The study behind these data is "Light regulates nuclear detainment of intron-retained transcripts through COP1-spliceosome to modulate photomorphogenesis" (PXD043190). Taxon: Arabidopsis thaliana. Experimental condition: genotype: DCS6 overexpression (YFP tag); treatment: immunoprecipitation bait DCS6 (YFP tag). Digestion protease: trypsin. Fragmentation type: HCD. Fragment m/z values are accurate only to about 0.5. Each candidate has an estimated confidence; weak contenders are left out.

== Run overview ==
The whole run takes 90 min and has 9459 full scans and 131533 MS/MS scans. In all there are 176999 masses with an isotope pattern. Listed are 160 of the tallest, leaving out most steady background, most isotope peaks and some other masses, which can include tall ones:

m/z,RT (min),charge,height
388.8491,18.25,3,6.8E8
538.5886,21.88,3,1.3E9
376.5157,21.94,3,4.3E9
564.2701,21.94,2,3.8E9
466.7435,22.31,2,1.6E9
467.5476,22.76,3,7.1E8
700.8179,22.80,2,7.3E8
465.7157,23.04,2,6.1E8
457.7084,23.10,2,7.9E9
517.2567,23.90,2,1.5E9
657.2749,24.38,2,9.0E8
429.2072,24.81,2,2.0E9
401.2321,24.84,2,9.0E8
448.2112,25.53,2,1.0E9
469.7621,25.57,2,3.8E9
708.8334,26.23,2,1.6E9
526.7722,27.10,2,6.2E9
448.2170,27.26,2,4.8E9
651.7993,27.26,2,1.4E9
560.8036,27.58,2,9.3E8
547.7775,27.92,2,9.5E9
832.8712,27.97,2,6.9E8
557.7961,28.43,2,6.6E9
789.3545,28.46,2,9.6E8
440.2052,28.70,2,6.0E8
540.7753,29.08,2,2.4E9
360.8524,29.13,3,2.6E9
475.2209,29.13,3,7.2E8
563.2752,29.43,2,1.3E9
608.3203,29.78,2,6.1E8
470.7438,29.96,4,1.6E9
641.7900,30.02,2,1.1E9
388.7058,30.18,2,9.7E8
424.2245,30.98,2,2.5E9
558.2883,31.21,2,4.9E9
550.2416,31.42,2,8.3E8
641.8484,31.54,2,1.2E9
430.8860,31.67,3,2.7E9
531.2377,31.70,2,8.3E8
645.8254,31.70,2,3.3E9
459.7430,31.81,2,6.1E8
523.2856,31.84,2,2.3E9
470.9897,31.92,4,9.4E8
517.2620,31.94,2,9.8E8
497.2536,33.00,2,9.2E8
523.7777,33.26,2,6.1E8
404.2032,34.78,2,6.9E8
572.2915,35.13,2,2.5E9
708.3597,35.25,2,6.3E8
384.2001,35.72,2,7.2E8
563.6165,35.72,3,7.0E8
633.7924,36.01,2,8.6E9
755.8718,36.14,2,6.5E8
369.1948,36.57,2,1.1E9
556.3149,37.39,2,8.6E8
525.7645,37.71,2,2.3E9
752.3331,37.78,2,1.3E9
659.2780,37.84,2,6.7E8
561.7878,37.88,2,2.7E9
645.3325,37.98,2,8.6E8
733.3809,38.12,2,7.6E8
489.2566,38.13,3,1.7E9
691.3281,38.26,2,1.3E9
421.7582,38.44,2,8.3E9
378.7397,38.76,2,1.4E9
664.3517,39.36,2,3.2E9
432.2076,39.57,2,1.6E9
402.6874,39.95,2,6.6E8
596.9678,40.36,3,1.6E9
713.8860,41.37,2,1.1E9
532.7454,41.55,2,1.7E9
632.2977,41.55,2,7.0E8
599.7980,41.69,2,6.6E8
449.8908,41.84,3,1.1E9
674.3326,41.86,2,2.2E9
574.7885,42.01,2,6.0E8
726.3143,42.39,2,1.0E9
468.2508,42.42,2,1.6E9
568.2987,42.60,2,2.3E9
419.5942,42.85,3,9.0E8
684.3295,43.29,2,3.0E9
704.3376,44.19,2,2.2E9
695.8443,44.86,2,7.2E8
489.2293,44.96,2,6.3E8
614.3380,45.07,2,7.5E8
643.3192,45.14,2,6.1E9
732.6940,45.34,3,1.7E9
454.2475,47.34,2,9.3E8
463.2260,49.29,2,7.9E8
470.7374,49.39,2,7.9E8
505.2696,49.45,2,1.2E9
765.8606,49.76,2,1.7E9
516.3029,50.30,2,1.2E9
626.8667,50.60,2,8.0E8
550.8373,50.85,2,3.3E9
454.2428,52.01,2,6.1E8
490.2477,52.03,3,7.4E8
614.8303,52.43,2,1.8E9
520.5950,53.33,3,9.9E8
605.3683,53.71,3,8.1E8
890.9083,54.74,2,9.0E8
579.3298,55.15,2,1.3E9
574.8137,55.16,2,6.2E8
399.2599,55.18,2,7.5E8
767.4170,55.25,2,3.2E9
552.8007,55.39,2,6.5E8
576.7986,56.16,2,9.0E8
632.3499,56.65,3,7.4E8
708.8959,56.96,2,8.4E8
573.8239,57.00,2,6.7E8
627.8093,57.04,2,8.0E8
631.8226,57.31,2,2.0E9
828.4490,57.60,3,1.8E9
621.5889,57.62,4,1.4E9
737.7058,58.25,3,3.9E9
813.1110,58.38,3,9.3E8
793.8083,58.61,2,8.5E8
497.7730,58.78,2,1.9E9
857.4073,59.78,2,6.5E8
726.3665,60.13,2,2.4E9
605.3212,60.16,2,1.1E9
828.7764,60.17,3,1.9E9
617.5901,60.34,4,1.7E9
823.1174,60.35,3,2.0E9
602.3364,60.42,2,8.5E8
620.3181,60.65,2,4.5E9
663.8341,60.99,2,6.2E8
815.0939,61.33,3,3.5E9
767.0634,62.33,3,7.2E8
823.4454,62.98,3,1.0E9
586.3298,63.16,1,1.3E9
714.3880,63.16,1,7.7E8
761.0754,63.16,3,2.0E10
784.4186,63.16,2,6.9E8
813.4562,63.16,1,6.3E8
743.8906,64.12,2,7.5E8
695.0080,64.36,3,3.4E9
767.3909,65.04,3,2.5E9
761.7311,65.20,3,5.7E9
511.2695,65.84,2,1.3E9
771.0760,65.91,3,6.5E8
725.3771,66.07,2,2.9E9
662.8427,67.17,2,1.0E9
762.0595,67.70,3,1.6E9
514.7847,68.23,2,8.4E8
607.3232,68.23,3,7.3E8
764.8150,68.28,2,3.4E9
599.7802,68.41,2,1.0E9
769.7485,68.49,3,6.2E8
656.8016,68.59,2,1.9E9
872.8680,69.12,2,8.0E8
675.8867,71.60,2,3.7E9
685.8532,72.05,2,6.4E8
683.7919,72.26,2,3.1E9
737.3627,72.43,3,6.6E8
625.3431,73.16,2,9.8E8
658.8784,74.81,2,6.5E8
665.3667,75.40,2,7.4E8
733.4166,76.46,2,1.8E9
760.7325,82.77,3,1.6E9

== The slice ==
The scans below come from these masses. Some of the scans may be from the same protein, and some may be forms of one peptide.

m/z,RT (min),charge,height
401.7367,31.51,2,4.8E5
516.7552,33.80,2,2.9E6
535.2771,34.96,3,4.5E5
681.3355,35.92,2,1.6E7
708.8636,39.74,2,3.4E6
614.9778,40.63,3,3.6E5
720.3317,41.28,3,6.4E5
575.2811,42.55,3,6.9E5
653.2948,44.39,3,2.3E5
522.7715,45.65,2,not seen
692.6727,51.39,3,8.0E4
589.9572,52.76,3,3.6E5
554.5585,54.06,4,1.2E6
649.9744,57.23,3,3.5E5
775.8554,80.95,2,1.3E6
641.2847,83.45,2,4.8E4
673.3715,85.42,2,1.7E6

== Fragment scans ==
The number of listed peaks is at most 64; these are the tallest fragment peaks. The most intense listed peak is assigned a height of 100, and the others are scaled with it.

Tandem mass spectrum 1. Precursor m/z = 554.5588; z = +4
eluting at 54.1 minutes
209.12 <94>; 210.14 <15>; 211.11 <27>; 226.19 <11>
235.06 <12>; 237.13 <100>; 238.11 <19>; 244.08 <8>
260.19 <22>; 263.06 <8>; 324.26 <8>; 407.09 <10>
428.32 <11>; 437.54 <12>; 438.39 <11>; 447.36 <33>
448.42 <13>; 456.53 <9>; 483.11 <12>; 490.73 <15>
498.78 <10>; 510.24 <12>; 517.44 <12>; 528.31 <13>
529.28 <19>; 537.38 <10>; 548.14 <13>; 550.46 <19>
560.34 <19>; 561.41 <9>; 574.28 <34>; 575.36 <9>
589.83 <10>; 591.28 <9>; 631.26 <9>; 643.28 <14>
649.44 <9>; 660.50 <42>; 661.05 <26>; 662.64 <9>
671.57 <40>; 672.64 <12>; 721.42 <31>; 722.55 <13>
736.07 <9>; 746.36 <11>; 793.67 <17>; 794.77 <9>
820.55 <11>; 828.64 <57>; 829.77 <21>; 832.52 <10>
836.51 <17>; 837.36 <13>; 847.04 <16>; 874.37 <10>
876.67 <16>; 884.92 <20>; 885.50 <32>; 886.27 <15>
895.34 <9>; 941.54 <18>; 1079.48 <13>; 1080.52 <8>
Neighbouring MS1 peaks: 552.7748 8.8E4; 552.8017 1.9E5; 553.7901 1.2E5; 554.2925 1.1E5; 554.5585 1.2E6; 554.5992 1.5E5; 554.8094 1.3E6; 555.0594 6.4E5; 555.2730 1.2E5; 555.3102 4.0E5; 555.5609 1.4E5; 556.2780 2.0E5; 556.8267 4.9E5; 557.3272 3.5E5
Peak assignments:
m/z 260.19: y2+ +LK
m/z 517.44: y5+ +TGV
m/z 574.28: y6+ +G
m/z 721.42: y7+ +F
m/z 836.51: y8+ +D
m/z 1079.48: y10+ +DK
m/z 589.83: y11++ +V
m/z 671.57: y12++ +Y
m/z 828.64: y15++ +ADK
m/z 884.92: y16++ +I
m/z 941.54: y17++ +I
m/z 660.50: y18+++ +P
m/z 237.13: b2+ +HV
m/z 447.36: b4+ +PI
m/z 560.34: b5+ +I
m/z 746.36: b7+ +AD
m/z 209.12: a2+
m/z 448.42: b4+ iso1
m/z 561.41: b5+ iso1
m/z 575.36: y6+ iso1
m/z 722.55: y7+ iso1
m/z 1080.52: y10+ iso1
Peptide matches:
1. HVPIIADKYVDKDFGTGVLK, 0.99
Source protein: Valyl-tRNA synthetase (AT9943_LOCUS19329, A0A7G2F850)

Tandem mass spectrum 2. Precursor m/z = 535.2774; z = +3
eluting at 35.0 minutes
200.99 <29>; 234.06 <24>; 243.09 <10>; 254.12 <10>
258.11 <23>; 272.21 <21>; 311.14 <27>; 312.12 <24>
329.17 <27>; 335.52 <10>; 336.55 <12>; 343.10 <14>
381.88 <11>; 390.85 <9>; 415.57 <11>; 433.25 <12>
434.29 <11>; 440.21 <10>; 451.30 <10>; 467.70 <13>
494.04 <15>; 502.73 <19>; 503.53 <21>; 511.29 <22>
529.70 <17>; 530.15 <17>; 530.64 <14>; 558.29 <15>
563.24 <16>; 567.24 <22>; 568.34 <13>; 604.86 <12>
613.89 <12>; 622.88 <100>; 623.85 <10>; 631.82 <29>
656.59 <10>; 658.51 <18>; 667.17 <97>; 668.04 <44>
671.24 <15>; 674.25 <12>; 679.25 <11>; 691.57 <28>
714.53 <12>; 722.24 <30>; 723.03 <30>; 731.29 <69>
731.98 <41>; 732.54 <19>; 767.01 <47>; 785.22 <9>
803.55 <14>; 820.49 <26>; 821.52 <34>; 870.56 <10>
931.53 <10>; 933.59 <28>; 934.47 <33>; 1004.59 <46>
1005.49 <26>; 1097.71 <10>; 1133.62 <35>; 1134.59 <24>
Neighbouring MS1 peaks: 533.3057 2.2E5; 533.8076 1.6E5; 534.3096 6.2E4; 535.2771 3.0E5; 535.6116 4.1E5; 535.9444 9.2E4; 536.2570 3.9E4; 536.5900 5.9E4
Peak assignments:
m/z 234.06: y2+ +SK
m/z 434.29: y4+ +SL
m/z 563.24: y5+ +E
m/z 691.57: y6+ +K
m/z 820.49: y7+ +E
m/z 933.59: y8+ +L
m/z 1004.59: y9+ +A
m/z 502.73: y9++
m/z 1133.62: y10+ +E
m/z 567.24: y10++
m/z 631.82: y11++ +Q
m/z 667.17: y12++ +A
m/z 731.29: y13++ +E
m/z 767.01: y14++ +A
m/z 272.21: b3+ +AAE
m/z 343.10: b4+ +A
m/z 671.24: b7+ +QEA
m/z 254.12: b3-H2O+
m/z 1005.49: y9+ iso1
m/z 1134.59: y10+ iso1
Peptide matches:
1. AAEAQEALEKESLSK, 0.99
Source protein: Protein CHROMATIN REMODELING 20 (ATRX, F4HW51)

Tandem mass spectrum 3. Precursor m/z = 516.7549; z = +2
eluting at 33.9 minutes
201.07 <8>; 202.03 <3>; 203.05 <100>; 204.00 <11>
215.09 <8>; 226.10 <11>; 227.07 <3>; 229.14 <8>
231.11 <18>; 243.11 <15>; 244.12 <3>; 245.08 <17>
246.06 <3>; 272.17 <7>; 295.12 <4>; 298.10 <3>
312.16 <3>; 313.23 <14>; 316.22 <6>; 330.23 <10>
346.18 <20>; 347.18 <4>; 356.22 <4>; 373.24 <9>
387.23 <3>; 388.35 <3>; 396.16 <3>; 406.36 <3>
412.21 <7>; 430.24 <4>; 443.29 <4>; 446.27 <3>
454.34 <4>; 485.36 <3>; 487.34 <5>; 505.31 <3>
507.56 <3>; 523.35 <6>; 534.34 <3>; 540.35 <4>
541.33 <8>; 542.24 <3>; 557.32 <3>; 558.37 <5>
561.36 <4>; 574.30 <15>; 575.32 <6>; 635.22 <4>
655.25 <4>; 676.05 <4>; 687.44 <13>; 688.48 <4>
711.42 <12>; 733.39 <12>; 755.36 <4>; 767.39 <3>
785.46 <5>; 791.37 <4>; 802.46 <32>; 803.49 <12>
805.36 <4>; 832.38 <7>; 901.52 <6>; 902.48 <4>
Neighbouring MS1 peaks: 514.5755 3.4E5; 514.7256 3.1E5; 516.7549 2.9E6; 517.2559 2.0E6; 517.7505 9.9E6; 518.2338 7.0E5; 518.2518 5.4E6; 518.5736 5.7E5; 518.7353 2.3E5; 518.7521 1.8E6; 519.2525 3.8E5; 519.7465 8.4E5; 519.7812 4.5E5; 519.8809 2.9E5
Peak assignments:
m/z 245.08: y2+ +PE
m/z 373.24: y3+ +K
m/z 487.34: y4+ +N
m/z 574.30: y5+ +S
m/z 687.44: y6+ +L
m/z 802.46: y7+ +D
m/z 901.52: y8+ +V
m/z 231.11: b2+ +MV
m/z 346.18: b3+ +D
m/z 356.22: y3-NH3+
m/z 557.32: y5-NH3+
m/z 785.46: y7-NH3+
m/z 203.05: a2+
m/z 575.32: y5+ iso1
m/z 688.48: y6+ iso1
m/z 803.49: y7+ iso1
m/z 902.48: y8+ iso1
Peptide matches:
1. MVDLSNKPE, 0.99
Source protein: Valyl-tRNA synthetase (AT9943_LOCUS19329, A0A7G2F850)

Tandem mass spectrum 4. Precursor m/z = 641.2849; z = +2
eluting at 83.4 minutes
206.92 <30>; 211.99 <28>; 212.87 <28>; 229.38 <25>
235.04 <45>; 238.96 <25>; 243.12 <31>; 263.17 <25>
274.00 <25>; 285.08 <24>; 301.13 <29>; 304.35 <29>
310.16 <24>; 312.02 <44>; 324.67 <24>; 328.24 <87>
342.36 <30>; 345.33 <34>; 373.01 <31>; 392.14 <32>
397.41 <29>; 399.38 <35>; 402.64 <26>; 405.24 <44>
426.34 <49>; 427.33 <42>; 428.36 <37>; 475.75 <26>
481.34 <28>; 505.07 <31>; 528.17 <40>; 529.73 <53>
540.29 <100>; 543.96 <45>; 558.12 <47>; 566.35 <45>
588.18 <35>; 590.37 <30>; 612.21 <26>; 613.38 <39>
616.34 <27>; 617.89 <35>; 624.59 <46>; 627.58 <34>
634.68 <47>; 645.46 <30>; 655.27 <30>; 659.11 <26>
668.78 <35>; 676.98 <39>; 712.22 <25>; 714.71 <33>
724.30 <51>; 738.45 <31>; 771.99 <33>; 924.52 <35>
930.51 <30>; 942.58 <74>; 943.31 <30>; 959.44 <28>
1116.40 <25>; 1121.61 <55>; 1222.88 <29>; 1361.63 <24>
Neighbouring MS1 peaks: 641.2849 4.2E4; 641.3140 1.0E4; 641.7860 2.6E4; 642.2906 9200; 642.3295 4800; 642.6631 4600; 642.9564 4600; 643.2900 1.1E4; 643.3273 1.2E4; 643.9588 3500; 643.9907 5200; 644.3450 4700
Peak assignments:
m/z 627.58: y5+
m/z 328.24: b3+ +DPD
m/z 540.29: b5+ +VL
m/z 655.27: b6+ +D
m/z 942.58: b8+ +TW
m/z 310.16: b3-H2O+
m/z 738.45: b7-H2O+
Peptide matches:
1. DPDVLDTWFSS, 0.98
Source protein: Valyl-tRNA synthetase (AT9943_LOCUS19329, A0A7G2F850) (or a close relative)

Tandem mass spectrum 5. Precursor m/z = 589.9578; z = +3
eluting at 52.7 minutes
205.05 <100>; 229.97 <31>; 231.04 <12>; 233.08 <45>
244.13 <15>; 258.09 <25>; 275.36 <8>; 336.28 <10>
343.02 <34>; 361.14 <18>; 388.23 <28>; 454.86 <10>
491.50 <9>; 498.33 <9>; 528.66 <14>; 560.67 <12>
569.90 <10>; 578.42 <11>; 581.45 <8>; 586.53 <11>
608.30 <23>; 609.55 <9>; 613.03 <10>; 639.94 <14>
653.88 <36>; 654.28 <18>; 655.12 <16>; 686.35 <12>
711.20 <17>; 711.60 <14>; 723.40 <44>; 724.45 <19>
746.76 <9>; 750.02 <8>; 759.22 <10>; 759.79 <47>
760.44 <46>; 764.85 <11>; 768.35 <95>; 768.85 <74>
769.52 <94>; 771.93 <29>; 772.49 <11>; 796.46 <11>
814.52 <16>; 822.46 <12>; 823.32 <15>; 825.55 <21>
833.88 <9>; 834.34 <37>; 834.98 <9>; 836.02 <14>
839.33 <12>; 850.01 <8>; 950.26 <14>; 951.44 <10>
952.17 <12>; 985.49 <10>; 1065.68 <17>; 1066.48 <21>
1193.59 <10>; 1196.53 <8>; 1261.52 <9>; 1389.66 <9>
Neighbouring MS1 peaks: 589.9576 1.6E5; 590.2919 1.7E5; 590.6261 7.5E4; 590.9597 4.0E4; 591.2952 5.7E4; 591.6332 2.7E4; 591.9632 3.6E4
Peak assignments:
m/z 388.23: y3+ +LQK
m/z 608.30: y5+ +GY
m/z 723.40: y6+ +D
m/z 822.46: y7+ +V
m/z 1065.68: y9+ +DK
m/z 1193.59: y10+ +Q
m/z 653.88: y11++ +L
m/z 711.60: y12++ +D
m/z 768.35: y13++ +N
m/z 834.34: y14++ +M
m/z 233.08: b2+ +TM
m/z 609.55: b11++
m/z 258.09: y2-NH3+
m/z 686.35: b6-NH3+
m/z 205.05: a2+
m/z 724.45: y6+ iso1
Peptide matches:
1. TMNDLQDKVDGYLQK, 0.99
Source protein: Protein CHROMATIN REMODELING 20 (ATRX, F4HW51)

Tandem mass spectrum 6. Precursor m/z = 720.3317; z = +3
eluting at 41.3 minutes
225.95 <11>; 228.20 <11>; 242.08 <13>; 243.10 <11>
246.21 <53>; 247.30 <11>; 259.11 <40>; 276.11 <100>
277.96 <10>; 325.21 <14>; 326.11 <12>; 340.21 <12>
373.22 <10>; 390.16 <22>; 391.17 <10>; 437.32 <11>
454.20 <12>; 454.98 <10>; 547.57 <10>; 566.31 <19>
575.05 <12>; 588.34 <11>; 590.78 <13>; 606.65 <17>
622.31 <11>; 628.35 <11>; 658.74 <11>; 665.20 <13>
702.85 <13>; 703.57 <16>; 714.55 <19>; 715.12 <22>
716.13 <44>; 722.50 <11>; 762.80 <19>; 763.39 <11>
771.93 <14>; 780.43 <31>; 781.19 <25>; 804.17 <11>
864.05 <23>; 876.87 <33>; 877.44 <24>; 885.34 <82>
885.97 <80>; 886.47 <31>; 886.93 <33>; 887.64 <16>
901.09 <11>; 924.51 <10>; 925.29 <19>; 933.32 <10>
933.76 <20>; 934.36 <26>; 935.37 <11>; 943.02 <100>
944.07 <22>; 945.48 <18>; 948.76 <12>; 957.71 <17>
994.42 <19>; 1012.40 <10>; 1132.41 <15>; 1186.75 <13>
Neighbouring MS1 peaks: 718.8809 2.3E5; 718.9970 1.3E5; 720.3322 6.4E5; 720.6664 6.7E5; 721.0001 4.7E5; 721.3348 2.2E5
Peak assignments:
m/z 246.21: y2+ +VK
m/z 994.42: y9+
m/z 566.31: y10++ +H
m/z 658.74: y12++ +GQ
m/z 716.13: y13++ +N
m/z 780.43: y14++ +E
m/z 885.34: y16++ +PI
m/z 590.78: y16+++
m/z 276.11: b2+ +FQ
m/z 390.16: b3+ +N
m/z 957.71: b17++
m/z 228.20: y2-H2O+
m/z 259.11: b2-NH3+
m/z 373.22: b3-NH3+
m/z 714.55: p-H2O+++
Peptide matches:
1. FQNPIENGQHMNSTAEDVK, 0.90
Source protein: Protein CHROMATIN REMODELING 20 (ATRX, F4HW51)

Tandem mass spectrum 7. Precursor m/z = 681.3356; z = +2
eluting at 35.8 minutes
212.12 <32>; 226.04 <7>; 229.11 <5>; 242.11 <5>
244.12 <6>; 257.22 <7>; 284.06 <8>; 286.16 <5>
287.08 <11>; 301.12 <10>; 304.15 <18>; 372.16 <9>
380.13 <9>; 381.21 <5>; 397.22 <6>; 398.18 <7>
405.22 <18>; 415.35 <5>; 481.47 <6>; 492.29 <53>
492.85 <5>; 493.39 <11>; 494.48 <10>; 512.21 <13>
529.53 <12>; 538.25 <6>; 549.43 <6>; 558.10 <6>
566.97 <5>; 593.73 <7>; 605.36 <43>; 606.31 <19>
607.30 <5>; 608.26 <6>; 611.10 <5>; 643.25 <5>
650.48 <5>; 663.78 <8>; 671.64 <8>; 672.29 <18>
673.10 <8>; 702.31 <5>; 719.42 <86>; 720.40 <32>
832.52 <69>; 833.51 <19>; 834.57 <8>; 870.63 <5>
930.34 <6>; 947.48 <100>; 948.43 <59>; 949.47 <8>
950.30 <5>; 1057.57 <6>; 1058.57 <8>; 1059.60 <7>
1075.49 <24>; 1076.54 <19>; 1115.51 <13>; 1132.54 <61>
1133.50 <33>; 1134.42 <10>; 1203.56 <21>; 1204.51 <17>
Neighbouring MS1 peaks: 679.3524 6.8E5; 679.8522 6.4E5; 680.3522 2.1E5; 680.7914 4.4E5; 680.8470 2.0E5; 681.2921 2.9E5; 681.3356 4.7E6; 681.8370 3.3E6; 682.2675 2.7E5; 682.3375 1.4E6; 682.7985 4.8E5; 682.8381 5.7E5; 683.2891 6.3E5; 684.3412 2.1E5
Peak assignments:
m/z 304.15: y2+ +ER
m/z 405.22: y3+ +T
m/z 492.29: y4+ +S
m/z 605.36: y5+ +L
m/z 719.42: y6+ +N
m/z 832.52: y7+ +L
m/z 947.48: y8+ +D
m/z 1075.49: y9+ +Q
m/z 538.25: y9++
m/z 1132.54: y10+ +G
m/z 566.97: y10++
m/z 1203.56: y11+ +A
m/z 287.08: b4+
m/z 643.25: b7+ +QDL
m/z 1058.57: b11+
m/z 286.16: y2-H2O+
m/z 702.31: y6-NH3+
m/z 1057.57: y9-H2O+
m/z 1115.51: y10-NH3+
m/z 212.12: b3-H2O+
m/z 397.22: b5-H2O+
m/z 398.18: b5-NH3+
m/z 512.21: b6-H2O+
m/z 672.29: p-H2O++
m/z 606.31: y5+ iso1
m/z 720.40: y6+ iso1
m/z 833.51: y7+ iso1
m/z 948.43: y8+ iso1
m/z 1059.60: b11+ iso1
m/z 1076.54: y9+ iso1
m/z 1133.50: y10+ iso1
m/z 1204.51: y11+ iso1
Peptide matches:
1. GTAGQDLNLSTER, 0.99
Source protein: Valyl-tRNA synthetase (AT9943_LOCUS19329, A0A7G2F850)

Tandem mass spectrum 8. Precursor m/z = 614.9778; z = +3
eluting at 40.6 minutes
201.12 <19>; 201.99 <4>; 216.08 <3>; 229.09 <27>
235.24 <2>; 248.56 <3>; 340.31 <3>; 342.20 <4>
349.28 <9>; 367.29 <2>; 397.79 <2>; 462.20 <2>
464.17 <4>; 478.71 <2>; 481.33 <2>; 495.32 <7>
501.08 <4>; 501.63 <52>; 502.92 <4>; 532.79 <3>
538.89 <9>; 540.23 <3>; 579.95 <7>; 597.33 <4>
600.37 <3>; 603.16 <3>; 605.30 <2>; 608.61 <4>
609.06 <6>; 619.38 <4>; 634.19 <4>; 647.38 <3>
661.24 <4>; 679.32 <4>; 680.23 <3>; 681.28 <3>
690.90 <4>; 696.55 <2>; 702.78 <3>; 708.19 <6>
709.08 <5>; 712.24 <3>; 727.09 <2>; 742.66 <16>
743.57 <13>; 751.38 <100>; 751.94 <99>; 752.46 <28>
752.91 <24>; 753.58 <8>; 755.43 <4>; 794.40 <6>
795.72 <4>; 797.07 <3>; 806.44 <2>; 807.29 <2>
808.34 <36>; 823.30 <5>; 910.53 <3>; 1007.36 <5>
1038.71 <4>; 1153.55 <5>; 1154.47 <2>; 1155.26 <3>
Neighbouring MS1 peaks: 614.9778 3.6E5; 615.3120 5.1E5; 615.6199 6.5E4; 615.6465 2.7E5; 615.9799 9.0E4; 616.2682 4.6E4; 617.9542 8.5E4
Peak assignments:
m/z 349.28: y3+ +SSR
m/z 464.17: y4+ +D
m/z 708.19: y6+ +ED
m/z 823.30: y7+ +D
m/z 1007.36: y9+ +PS
m/z 702.78: y12++ +LRK
m/z 751.38: y13++ +P
m/z 808.34: y14++ +I
m/z 538.89: y14+++
m/z 229.09: b2+ +DL
m/z 342.20: b3+ +I
m/z 201.12: a2+
m/z 501.63: y13+++ or b9-H2O++
m/z 742.66: y13-H2O++ or y13-NH3++
Peptide matches:
1. DLIPLRKPSDEDDSSR, 0.99
Source protein: Probable pre-mRNA-splicing factor ATP-dependent RNA helicase DEAH5 (At3g26560, Q38953)

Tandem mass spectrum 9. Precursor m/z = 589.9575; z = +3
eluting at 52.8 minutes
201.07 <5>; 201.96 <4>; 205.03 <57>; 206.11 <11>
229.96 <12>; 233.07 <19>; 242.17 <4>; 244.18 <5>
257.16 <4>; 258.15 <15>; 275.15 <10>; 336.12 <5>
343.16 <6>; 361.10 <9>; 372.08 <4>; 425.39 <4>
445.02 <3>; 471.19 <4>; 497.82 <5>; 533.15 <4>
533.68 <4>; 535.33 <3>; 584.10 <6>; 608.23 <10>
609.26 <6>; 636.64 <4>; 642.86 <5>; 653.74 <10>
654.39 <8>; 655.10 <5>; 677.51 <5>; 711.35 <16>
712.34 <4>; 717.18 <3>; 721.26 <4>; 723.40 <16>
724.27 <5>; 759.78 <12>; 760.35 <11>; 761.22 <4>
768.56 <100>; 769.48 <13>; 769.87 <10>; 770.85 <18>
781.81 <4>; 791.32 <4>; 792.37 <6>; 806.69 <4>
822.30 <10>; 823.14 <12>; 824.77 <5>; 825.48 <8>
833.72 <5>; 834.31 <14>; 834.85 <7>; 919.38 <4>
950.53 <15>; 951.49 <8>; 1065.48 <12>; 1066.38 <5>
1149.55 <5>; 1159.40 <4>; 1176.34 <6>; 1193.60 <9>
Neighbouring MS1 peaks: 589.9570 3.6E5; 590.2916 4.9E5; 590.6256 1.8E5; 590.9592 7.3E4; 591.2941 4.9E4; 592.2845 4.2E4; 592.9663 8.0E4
The same precursor as scan 5 and at about the same time. The peaks in common include scan 5's y6+, y7+, y9+, y10+, y11++, y12++, y13++ and y14++.
Peak assignments:
m/z 275.15: y2+ +QK
m/z 608.23: y5+ +GYL
m/z 723.40: y6+ +D
m/z 822.30: y7+ +V
m/z 950.53: y8+ +K
m/z 1065.48: y9+ +D
m/z 1193.60: y10+ +Q
m/z 653.74: y11++ +L
m/z 711.35: y12++ +D
m/z 768.56: y13++ +N
m/z 834.31: y14++ +M
m/z 233.07: b2+ +TM
m/z 257.16: y2-H2O+
m/z 258.15: y2-NH3+
m/z 205.03: a2+
m/z 724.27: y6+ iso1
m/z 951.49: y8+ iso1
m/z 1066.38: y9+ iso1
Peptide matches:
1. TMNDLQDKVDGYLQK, 0.99
Source protein: Protein CHROMATIN REMODELING 20 (ATRX, F4HW51)

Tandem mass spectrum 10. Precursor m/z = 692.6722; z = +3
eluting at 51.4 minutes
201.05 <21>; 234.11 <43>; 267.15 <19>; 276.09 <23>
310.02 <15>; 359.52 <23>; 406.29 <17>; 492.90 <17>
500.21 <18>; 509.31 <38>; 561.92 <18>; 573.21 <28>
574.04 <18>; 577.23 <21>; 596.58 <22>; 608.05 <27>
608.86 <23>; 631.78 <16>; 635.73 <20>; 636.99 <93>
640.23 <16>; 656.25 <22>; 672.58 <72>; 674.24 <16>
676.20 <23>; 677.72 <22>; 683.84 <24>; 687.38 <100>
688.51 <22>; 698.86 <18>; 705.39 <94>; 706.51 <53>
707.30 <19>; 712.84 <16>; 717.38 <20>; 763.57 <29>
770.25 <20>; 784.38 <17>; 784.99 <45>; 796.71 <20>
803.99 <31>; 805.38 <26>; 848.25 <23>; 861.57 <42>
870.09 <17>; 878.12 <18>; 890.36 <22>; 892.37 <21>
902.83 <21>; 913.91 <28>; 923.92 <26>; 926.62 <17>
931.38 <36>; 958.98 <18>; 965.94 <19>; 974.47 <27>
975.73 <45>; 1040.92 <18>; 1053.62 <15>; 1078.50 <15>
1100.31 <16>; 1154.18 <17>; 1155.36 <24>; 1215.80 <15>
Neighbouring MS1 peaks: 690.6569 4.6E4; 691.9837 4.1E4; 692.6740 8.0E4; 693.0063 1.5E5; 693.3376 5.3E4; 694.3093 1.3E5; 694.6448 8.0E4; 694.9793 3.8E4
Peak assignments:
m/z 234.11: y2+ +SK
m/z 509.31: y4+ +FQ
m/z 705.39: y6+ +PV
m/z 861.57: y8+ +GV
m/z 500.21: y9++ +H
m/z 573.21: y10++ +F
m/z 923.92: y17++
m/z 974.47: y18++ +T
m/z 931.38: b9+
m/z 1078.50: b10+ +F
m/z 636.99: b12++ +HG
m/z 784.38: b15++ +VPV
m/z 706.51: y6+ iso1
Peptide matches:
1. KTAGIDDDDFHGVPVFQSK, 0.99
Source protein: Protein TIC 22-like, chloroplastic (TIC22L, F4J469)

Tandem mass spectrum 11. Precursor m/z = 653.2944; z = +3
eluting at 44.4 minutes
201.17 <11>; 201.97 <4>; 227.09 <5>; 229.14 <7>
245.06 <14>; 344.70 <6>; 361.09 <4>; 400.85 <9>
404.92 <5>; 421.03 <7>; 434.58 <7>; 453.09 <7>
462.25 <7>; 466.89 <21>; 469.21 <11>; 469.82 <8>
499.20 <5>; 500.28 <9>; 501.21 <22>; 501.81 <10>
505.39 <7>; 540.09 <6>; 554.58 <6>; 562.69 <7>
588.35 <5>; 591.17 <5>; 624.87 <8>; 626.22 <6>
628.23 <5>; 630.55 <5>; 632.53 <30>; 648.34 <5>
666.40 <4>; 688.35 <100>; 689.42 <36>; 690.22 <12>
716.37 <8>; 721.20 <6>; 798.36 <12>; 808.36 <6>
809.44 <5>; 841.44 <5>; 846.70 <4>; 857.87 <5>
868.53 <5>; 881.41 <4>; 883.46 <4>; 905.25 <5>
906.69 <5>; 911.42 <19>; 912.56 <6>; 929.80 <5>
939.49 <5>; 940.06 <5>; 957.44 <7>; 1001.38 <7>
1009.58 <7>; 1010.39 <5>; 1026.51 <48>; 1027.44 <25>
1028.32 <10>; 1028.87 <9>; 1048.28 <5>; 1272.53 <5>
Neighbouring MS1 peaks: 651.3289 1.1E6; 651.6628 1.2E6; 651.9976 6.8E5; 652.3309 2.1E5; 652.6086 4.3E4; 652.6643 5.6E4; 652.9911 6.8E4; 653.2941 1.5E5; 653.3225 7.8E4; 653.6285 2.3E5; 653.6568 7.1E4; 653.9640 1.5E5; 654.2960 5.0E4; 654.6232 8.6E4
Peak assignments:
m/z 361.09: y3+ +GER
m/z 462.25: y4+ +T
m/z 591.17: y5+ +E
m/z 688.35: y6+ +P
m/z 344.70: y6++
m/z 466.89: y8++ +PM(ox)
m/z 808.36: y13++
m/z 229.14: b2+ +DL
m/z 499.20: b4+ +NR
m/z 911.42: b7+ +PWE
m/z 1026.51: b8+ +D
m/z 201.17: a2+
m/z 689.42: y6+ iso1
m/z 912.56: b7+ iso1
m/z 1027.44: b8+ iso1
Peptide matches:
1. DLNRPWEDPM(ox)PETGER, 0.99
Source protein: Probable pre-mRNA-splicing factor ATP-dependent RNA helicase DEAH5 (At3g26560, Q38953)

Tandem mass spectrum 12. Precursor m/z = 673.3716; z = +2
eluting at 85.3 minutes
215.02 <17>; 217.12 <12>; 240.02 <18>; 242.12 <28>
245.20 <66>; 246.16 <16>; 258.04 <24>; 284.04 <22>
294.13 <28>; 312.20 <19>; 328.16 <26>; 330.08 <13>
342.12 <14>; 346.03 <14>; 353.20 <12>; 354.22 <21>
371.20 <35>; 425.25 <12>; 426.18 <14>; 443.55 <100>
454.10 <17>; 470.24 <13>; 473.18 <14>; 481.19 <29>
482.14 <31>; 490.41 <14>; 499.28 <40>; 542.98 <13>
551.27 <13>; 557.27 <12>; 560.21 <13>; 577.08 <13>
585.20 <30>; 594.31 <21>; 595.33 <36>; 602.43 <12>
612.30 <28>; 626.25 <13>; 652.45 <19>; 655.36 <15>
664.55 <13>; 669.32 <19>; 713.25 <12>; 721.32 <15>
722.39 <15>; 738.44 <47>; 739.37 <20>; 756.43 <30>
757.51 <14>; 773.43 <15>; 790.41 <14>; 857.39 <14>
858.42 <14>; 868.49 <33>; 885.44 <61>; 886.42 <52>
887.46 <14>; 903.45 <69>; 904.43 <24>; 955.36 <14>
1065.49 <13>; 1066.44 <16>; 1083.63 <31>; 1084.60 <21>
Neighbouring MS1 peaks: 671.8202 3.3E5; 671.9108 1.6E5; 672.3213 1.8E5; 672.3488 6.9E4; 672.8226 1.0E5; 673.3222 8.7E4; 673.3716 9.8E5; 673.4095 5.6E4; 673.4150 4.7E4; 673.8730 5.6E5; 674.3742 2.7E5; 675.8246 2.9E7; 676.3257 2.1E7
Peak assignments:
m/z 245.20: y2+ +IL
m/z 258.04: b2+ +QE
m/z 371.20: b3+ +L
m/z 499.28: b4+ +Q
m/z 612.30: b5+ +L
m/z 669.32: b6+ +G
m/z 756.43: b7+ +S
m/z 903.45: b8+ +F
m/z 425.25: y4-H2O+
m/z 240.02: b2-H2O+
m/z 353.20: b3-H2O+
m/z 354.22: b3-NH3+
m/z 481.19: b4-H2O+
m/z 482.14: b4-NH3+
m/z 594.31: b5-H2O+
m/z 595.33: b5-NH3+
m/z 738.44: b7-H2O+
m/z 885.44: b8-H2O+
m/z 1083.63: b10-H2O+
m/z 664.55: p-H2O++
m/z 757.51: b7+ iso1
m/z 904.43: b8+ iso1
m/z 1084.60: b10-H2O+ iso1
Peptide matches:
1. QELQLGSFPTIL, 0.99
Source protein: 5'-adenylylsulfate reductase 2, chloroplastic (APR2, P92981) (or a close relative)

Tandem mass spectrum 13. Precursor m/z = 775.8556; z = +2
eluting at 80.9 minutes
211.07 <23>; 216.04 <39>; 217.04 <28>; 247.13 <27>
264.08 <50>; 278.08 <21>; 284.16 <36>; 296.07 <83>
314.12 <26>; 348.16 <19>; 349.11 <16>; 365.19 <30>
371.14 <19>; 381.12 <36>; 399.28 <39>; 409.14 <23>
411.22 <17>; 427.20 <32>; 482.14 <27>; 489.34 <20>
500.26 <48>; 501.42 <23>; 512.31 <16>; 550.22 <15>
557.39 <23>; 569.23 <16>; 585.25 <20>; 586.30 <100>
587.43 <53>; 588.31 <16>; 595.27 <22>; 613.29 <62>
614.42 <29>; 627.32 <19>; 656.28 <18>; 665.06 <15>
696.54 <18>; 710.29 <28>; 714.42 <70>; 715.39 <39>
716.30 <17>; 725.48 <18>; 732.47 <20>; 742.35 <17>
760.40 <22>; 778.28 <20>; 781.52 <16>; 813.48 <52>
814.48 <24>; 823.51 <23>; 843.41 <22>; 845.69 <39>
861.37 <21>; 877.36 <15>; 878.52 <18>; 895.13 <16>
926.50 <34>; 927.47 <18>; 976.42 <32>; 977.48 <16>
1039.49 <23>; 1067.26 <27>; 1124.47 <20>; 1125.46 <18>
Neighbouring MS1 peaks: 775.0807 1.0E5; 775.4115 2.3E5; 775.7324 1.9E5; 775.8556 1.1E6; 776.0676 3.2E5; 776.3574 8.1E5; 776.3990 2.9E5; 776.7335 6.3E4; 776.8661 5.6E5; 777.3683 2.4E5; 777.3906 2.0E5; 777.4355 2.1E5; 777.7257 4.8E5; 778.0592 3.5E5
Peak assignments:
m/z 264.08: y2+ +NM
m/z 365.19: y3+ +T
m/z 512.31: y4+ +F
m/z 1124.47: y10+
m/z 217.04: b2+ +ES
m/z 314.12: b3+ +P
m/z 427.20: b4+ +I
m/z 710.29: b7+ +PDA
m/z 926.50: b9+ +SE
m/z 1039.49: b10+ +L
m/z 296.07: b3-H2O+
m/z 409.14: b4-H2O+
m/z 927.47: b9+ iso1
m/z 1125.46: y10+ iso1
Peptide matches:
1. ESPIPDASELFTNM, 0.98
Source protein: Pyruvate dehydrogenase E1 component subunit alpha-2, mitochondrial (IAR4, Q8H1Y0)

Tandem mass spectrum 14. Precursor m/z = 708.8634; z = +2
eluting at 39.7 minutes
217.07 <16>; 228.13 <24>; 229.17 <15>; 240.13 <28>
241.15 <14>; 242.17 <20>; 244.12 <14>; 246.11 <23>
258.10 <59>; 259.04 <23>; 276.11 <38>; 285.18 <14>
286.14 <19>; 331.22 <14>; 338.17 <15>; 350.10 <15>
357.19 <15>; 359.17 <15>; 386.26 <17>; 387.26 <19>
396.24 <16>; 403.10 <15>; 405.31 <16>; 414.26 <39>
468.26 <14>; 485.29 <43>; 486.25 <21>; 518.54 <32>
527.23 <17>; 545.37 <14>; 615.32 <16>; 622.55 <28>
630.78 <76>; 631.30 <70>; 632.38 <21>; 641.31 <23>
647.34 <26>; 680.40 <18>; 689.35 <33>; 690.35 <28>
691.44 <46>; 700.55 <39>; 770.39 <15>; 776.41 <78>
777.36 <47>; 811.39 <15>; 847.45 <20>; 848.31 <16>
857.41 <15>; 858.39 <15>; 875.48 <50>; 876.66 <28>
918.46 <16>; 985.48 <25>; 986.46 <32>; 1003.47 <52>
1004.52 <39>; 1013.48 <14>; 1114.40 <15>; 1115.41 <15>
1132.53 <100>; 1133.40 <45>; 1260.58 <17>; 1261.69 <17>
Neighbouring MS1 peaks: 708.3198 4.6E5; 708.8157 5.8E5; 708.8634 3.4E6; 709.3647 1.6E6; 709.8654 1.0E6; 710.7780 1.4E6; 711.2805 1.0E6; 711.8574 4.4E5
Peak assignments:
m/z 276.11: y2+ +EK
m/z 405.31: y3+ +E
m/z 647.34: y5+ +EL
m/z 776.41: y6+ +E
m/z 875.48: y7+ +V
m/z 1003.47: y8+ +Q
m/z 1132.53: y9+ +E
m/z 1260.58: y10+ +K
m/z 630.78: y10++
m/z 680.40: y11++ +V
m/z 285.18: b3+ +GVK
m/z 414.26: b4+ +E
m/z 641.31: b6+ +QV
m/z 770.39: b7+ +E
m/z 857.41: y7-H2O+
m/z 985.48: y8-H2O+
m/z 396.24: b4-H2O+
m/z 386.26: a4+
m/z 777.36: y6+ iso1
m/z 876.66: y7+ iso1
m/z 1004.52: y8+ iso1
m/z 1133.40: y9+ iso1
m/z 1261.69: y10+ iso1
Peptide matches:
1. GVKEQVEELEEK, 0.99
Source protein: Valyl-tRNA synthetase (AT9943_LOCUS19329, A0A7G2F850)

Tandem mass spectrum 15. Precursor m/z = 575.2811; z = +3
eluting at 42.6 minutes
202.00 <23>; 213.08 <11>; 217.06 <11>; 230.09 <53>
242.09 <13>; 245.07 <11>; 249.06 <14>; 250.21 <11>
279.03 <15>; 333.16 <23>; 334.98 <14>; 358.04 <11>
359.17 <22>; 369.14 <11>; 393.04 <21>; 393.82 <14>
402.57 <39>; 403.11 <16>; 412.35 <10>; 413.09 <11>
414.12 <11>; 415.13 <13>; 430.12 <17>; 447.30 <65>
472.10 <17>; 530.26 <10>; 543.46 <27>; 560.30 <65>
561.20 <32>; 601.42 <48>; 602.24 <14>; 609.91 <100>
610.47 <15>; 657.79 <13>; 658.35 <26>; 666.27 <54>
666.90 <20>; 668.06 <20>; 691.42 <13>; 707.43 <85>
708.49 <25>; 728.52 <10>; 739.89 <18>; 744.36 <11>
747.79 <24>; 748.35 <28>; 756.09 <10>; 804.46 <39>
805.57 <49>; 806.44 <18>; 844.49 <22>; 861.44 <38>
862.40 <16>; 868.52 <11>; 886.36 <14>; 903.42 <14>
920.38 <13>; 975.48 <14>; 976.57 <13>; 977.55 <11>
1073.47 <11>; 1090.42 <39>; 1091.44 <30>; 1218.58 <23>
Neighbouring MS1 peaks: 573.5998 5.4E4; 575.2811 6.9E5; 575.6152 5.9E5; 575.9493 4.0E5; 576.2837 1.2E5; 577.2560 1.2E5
Peak assignments:
m/z 333.16: y3+ +GEK
m/z 447.30: y4+ +N
m/z 560.30: y5+ +I
m/z 707.43: y6+ +F
m/z 804.46: y7+ +P
m/z 402.57: y7++
m/z 861.44: y8+ +G
m/z 975.48: y9+ +N
m/z 1090.42: y10+ +D
m/z 1218.58: y11+ +K
m/z 609.91: y11++
m/z 666.27: y12++ +I
m/z 748.35: y13++ +Y
m/z 805.57: y14++ +D
m/z 230.09: b2+ +ND
m/z 393.04: b3+ +Y
m/z 920.38: b8+
m/z 1073.47: y10-NH3+
m/z 213.08: b2-NH3+
m/z 202.00: a2+
m/z 561.20: y5+ iso1
m/z 708.49: y6+ iso1
m/z 862.40: y8+ iso1
m/z 1091.44: y10+ iso1
Peptide matches:
1. NDYIKDNGPFINGEK, 0.99
Source protein: Valyl-tRNA synthetase (AT9943_LOCUS19329, A0A7G2F850)

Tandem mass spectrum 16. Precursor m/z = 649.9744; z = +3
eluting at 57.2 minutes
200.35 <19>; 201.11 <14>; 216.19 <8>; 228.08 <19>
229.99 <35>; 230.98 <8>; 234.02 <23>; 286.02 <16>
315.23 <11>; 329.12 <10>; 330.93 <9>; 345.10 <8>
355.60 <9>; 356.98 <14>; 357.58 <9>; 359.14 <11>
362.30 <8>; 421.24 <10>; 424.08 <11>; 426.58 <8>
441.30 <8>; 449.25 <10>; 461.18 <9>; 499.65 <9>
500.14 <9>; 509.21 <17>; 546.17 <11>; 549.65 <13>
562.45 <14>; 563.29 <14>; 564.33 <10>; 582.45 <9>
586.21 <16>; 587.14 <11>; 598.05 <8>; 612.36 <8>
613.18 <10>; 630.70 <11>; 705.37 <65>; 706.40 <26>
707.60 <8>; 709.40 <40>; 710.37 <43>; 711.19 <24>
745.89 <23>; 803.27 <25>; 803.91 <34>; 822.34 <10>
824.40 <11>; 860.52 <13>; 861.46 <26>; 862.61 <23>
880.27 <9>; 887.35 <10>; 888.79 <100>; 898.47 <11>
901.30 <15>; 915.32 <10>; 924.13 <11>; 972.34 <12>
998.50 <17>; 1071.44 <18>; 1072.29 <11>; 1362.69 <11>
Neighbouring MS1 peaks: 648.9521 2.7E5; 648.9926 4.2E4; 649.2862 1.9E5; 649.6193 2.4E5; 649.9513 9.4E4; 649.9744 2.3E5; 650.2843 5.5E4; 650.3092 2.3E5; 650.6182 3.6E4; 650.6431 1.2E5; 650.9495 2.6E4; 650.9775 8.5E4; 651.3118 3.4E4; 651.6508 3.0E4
Relative to scan 10, this peptide measures about 128.09 Da lighter. Shared peaks include that scan's y2+, y4+, y6+, y8+ and y17++.
Peak assignments:
m/z 234.02: y2+ +SK
m/z 362.30: y3+ +Q
m/z 509.21: y4+ +F
m/z 705.37: y6+ +PV
m/z 861.46: y8+ +GV
m/z 998.50: y9+ +H
m/z 499.65: y9++
m/z 630.70: y11++ +DF
m/z 745.89: y13++ +DD
m/z 888.79: y16++ +GID
m/z 924.13: y17++ +A
m/z 229.99: b3+ +TAG
m/z 901.30: b17++
m/z 216.19: y2-H2O+
m/z 345.10: y3-NH3+
m/z 613.18: b12-H2O++
m/z 803.27: b8+ or y14++
m/z 706.40: y6+ iso1
Peptide matches:
1. TAGIDDDDFHGVPVFQSK, 0.99
Source protein: Protein TIC 22-like, chloroplastic (TIC22L, F4J469)

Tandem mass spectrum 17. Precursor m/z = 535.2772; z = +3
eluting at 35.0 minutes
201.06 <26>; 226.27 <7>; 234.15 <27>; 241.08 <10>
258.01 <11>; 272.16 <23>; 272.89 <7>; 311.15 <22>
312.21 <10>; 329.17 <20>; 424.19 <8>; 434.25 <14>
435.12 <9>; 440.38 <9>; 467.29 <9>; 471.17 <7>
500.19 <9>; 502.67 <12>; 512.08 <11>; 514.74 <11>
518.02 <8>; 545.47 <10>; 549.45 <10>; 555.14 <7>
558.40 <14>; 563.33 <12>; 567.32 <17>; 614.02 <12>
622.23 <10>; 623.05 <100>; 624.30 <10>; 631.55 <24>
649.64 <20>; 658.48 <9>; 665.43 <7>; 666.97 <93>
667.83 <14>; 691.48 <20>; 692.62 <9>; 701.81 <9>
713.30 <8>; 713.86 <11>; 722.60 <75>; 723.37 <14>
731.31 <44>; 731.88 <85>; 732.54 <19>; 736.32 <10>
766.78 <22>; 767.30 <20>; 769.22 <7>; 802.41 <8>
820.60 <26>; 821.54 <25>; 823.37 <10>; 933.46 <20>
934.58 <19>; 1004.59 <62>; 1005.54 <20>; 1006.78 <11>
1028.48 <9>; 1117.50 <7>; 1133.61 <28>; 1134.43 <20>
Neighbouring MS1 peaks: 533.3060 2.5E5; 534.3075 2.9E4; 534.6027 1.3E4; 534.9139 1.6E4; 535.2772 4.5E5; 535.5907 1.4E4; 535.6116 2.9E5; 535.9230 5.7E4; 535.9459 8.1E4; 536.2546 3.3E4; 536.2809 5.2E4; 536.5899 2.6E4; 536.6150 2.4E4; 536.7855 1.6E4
Same precursor as scan 2 and at about the same time. Shared peaks include that scan's y9+, y9++, y10+, y10++, y11++, y12++, y13++ and y14++.
Peak assignments:
m/z 234.15: y2+ +SK
m/z 434.25: y4+ +SL
m/z 563.33: y5+ +E
m/z 691.48: y6+ +K
m/z 820.60: y7+ +E
m/z 933.46: y8+ +L
m/z 467.29: y8++
m/z 1004.59: y9+ +A
m/z 502.67: y9++
m/z 1133.61: y10+ +E
m/z 567.32: y10++
m/z 631.55: y11++ +Q
m/z 666.97: y12++ +A
m/z 731.31: y13++ +E
m/z 766.78: y14++ +A
m/z 272.16: b3+ +AAE
m/z 471.17: b5+ +AQ
m/z 802.41: y7-H2O+
m/z 722.60: y13-H2O++
m/z 692.62: y6+ iso1
m/z 1005.54: y9+ iso1
m/z 1134.43: y10+ iso1
Peptide matches:
1. AAEAQEALEKESLSK, 0.99
Source protein: Protein CHROMATIN REMODELING 20 (ATRX, F4HW51)

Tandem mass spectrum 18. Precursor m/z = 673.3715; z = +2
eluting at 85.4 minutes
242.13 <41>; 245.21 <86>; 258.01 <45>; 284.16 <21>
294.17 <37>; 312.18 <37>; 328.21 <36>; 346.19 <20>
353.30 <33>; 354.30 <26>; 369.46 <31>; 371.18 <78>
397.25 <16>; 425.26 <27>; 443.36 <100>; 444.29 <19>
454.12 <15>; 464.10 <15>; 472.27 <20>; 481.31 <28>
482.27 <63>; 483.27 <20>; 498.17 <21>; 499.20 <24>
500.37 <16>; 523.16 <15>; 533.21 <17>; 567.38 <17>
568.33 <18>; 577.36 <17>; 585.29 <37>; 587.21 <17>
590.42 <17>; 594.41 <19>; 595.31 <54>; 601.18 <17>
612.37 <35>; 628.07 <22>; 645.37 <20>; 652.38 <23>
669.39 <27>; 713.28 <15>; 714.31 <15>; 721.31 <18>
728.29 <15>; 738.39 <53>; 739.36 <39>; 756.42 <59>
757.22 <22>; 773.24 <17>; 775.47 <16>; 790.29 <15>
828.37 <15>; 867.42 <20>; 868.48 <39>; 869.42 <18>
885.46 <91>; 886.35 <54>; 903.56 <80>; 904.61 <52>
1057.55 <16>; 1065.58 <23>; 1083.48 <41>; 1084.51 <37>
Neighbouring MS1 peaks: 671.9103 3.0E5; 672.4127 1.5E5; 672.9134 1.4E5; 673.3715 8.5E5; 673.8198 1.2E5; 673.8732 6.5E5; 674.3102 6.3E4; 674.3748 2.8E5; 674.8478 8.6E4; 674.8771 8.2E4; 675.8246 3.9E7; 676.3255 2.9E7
Same precursor as scan 12 and at about the same time. Recurring here: that scan's b2+, b3+, b4+, b5+, b6+, b7+, b8+ and y2+.
Peak assignments:
m/z 245.21: y2+ +IL
m/z 346.19: y3+ +T
m/z 443.36: y4+ +P
m/z 590.42: y5+ +F
m/z 258.01: b2+ +QE
m/z 371.18: b3+ +L
m/z 499.20: b4+ +Q
m/z 612.37: b5+ +L
m/z 669.39: b6+ +G
m/z 756.42: b7+ +S
m/z 903.56: b8+ +F
m/z 425.26: y4-H2O+
m/z 353.30: b3-H2O+
m/z 481.31: b4-H2O+
m/z 482.27: b4-NH3+
m/z 594.41: b5-H2O+
m/z 595.31: b5-NH3+
m/z 652.38: b6-NH3+
m/z 738.39: b7-H2O+
m/z 885.46: b8-H2O+
m/z 444.29: y4+ iso1
m/z 483.27: b4-NH3+ iso1
m/z 886.35: b8-H2O+ iso1
m/z 904.61: b8+ iso1
Peptide matches:
1. QELQLGSFPTIL, 0.99
Source protein: 5'-adenylylsulfate reductase 2, chloroplastic (APR2, P92981) (or a close relative)

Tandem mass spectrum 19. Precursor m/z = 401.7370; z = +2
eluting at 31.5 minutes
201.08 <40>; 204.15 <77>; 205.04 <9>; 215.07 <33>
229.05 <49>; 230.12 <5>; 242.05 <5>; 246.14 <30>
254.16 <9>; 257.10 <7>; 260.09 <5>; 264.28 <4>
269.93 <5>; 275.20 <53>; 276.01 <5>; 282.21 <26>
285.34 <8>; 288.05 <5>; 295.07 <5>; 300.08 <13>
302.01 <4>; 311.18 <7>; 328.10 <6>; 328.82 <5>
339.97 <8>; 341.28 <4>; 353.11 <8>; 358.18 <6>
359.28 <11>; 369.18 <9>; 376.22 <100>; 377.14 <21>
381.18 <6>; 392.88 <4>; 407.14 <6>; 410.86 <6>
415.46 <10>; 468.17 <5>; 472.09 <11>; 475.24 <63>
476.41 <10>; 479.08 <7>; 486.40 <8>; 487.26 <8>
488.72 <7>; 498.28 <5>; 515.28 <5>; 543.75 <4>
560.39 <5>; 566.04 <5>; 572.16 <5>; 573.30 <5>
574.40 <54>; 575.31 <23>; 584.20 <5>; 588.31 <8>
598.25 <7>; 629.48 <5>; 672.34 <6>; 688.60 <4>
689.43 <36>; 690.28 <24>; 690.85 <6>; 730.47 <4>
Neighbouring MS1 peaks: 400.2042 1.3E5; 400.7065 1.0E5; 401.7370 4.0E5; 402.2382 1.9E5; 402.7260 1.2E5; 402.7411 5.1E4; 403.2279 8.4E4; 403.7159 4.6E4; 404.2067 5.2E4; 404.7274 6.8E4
Peak assignments:
m/z 204.15: y2+ +GK
m/z 275.20: y3+ +A
m/z 376.22: y4+ +T
m/z 475.24: y5+ +V
m/z 574.40: y6+ +V
m/z 689.43: y7+ +D
m/z 229.05: b2+ +LD
m/z 358.18: y4-H2O+
m/z 359.28: y4-NH3+
m/z 672.34: y7-NH3+
m/z 201.08: a2+
m/z 300.08: a3+
m/z 377.14: y4+ iso1
m/z 476.41: y5+ iso1
m/z 575.31: y6+ iso1
Peptide matches:
1. LDVVTAGK, 0.99
Source protein: Probable pre-mRNA-splicing factor ATP-dependent RNA helicase DEAH5 (At3g26560, Q38953)

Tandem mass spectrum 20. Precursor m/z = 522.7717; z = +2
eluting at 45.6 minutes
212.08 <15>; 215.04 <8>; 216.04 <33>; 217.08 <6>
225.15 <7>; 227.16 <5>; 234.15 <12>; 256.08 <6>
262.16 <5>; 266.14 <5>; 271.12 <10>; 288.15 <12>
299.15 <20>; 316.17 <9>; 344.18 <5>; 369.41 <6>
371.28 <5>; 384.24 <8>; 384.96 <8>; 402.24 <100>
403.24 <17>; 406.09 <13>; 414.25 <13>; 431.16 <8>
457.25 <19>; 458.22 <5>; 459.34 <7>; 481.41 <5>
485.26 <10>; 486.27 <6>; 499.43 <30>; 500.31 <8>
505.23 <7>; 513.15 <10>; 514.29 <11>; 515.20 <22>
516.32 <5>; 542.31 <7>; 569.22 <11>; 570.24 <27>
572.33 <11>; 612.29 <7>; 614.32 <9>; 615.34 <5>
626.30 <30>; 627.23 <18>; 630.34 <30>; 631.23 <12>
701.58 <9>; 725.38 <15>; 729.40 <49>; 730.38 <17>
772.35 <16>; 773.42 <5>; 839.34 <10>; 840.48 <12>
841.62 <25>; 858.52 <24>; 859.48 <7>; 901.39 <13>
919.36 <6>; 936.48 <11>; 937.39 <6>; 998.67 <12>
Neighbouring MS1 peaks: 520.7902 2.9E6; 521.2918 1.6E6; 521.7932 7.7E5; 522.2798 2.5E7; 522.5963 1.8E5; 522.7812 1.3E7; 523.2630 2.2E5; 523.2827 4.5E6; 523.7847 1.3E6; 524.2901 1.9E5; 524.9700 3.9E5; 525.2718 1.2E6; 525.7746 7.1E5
Peak assignments:
m/z 234.15: y2+ +SK
m/z 402.24: y4+ +PA
m/z 515.20: y5+ +I
m/z 614.32: y6+ +V
m/z 729.40: y7+ +D
m/z 858.52: y8+ +E
m/z 316.17: b2+ +WE
m/z 431.16: b3+ +D
m/z 384.24: y4-H2O+
m/z 840.48: y8-H2O+
m/z 288.15: a2+ or y3-NH3+
m/z 516.32: y5+ iso1
m/z 730.38: y7+ iso1
m/z 859.48: y8+ iso1
Peptide matches:
1. WEDVIPASK, 0.95
Source protein: Protein CHROMATIN REMODELING 20 (ATRX, F4HW51)

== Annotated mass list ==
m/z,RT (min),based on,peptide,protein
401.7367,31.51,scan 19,LDVVTAGK,At3g26560
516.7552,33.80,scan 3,MVDLSNKPE,Valyl-tRNA synthetase (A0A7G2F850)
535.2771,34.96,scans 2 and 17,AAEAQEALEKESLSK,ATRX
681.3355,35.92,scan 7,GTAGQDLNLSTER,Valyl-tRNA synthetase (A0A7G2F850)
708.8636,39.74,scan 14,GVKEQVEELEEK,Valyl-tRNA synthetase (A0A7G2F850)
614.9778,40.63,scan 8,DLIPLRKPSDEDDSSR,At3g26560
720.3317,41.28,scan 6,FQNPIENGQHMNSTAEDVK,ATRX
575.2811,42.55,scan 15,NDYIKDNGPFINGEK,Valyl-tRNA synthetase (A0A7G2F850)
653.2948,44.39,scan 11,DLNRPWEDPM(ox)PETGER,At3g26560
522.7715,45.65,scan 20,WEDVIPASK,ATRX
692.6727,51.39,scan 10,KTAGIDDDDFHGVPVFQSK,TIC22L
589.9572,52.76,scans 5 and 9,TMNDLQDKVDGYLQK,ATRX
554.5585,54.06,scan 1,HVPIIADKYVDKDFGTGVLK,Valyl-tRNA synthetase (A0A7G2F850)
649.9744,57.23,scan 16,TAGIDDDDFHGVPVFQSK,TIC22L
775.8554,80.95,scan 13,ESPIPDASELFTNM,IAR4
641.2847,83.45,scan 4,DPDVLDTWFSS,Valyl-tRNA synthetase (A0A7G2F850) (or a close relative)
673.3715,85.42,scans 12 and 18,QELQLGSFPTIL,APR2 (or a close relative)

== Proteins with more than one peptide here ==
- Scans 1, 3, 4, 7, 14 and 15: 6 peptides of Valyl-tRNA synthetase (AT9943_LOCUS19329, A0A7G2F850). These scans cover residues 602-610, 692-706, 1106-1125, 1305-1315, 1415-1427 and 1730-1741 of its 2462 residues. 1 of the peptides could also come from a close relative.
- Scans 2, 5, 6, 9, 17 and 20: 4 peptides of Protein CHROMATIN REMODELING 20 (ATRX, F4HW51). These scans cover residues 127-141, 936-954, 1082-1096 and 1464-1472 of its 1479 residues.
- Scans 8, 11 and 19: 3 peptides of Probable pre-mRNA-splicing factor ATP-dependent RNA helicase DEAH5 (At3g26560, Q38953). These scans cover residues 292-307, 455-470 and 1041-1048 of its 1168 residues.
- Scans 10 and 16: 2 peptides of Protein TIC 22-like, chloroplastic (TIC22L, F4J469). These scans cover residues 212-230 of its 313 residues.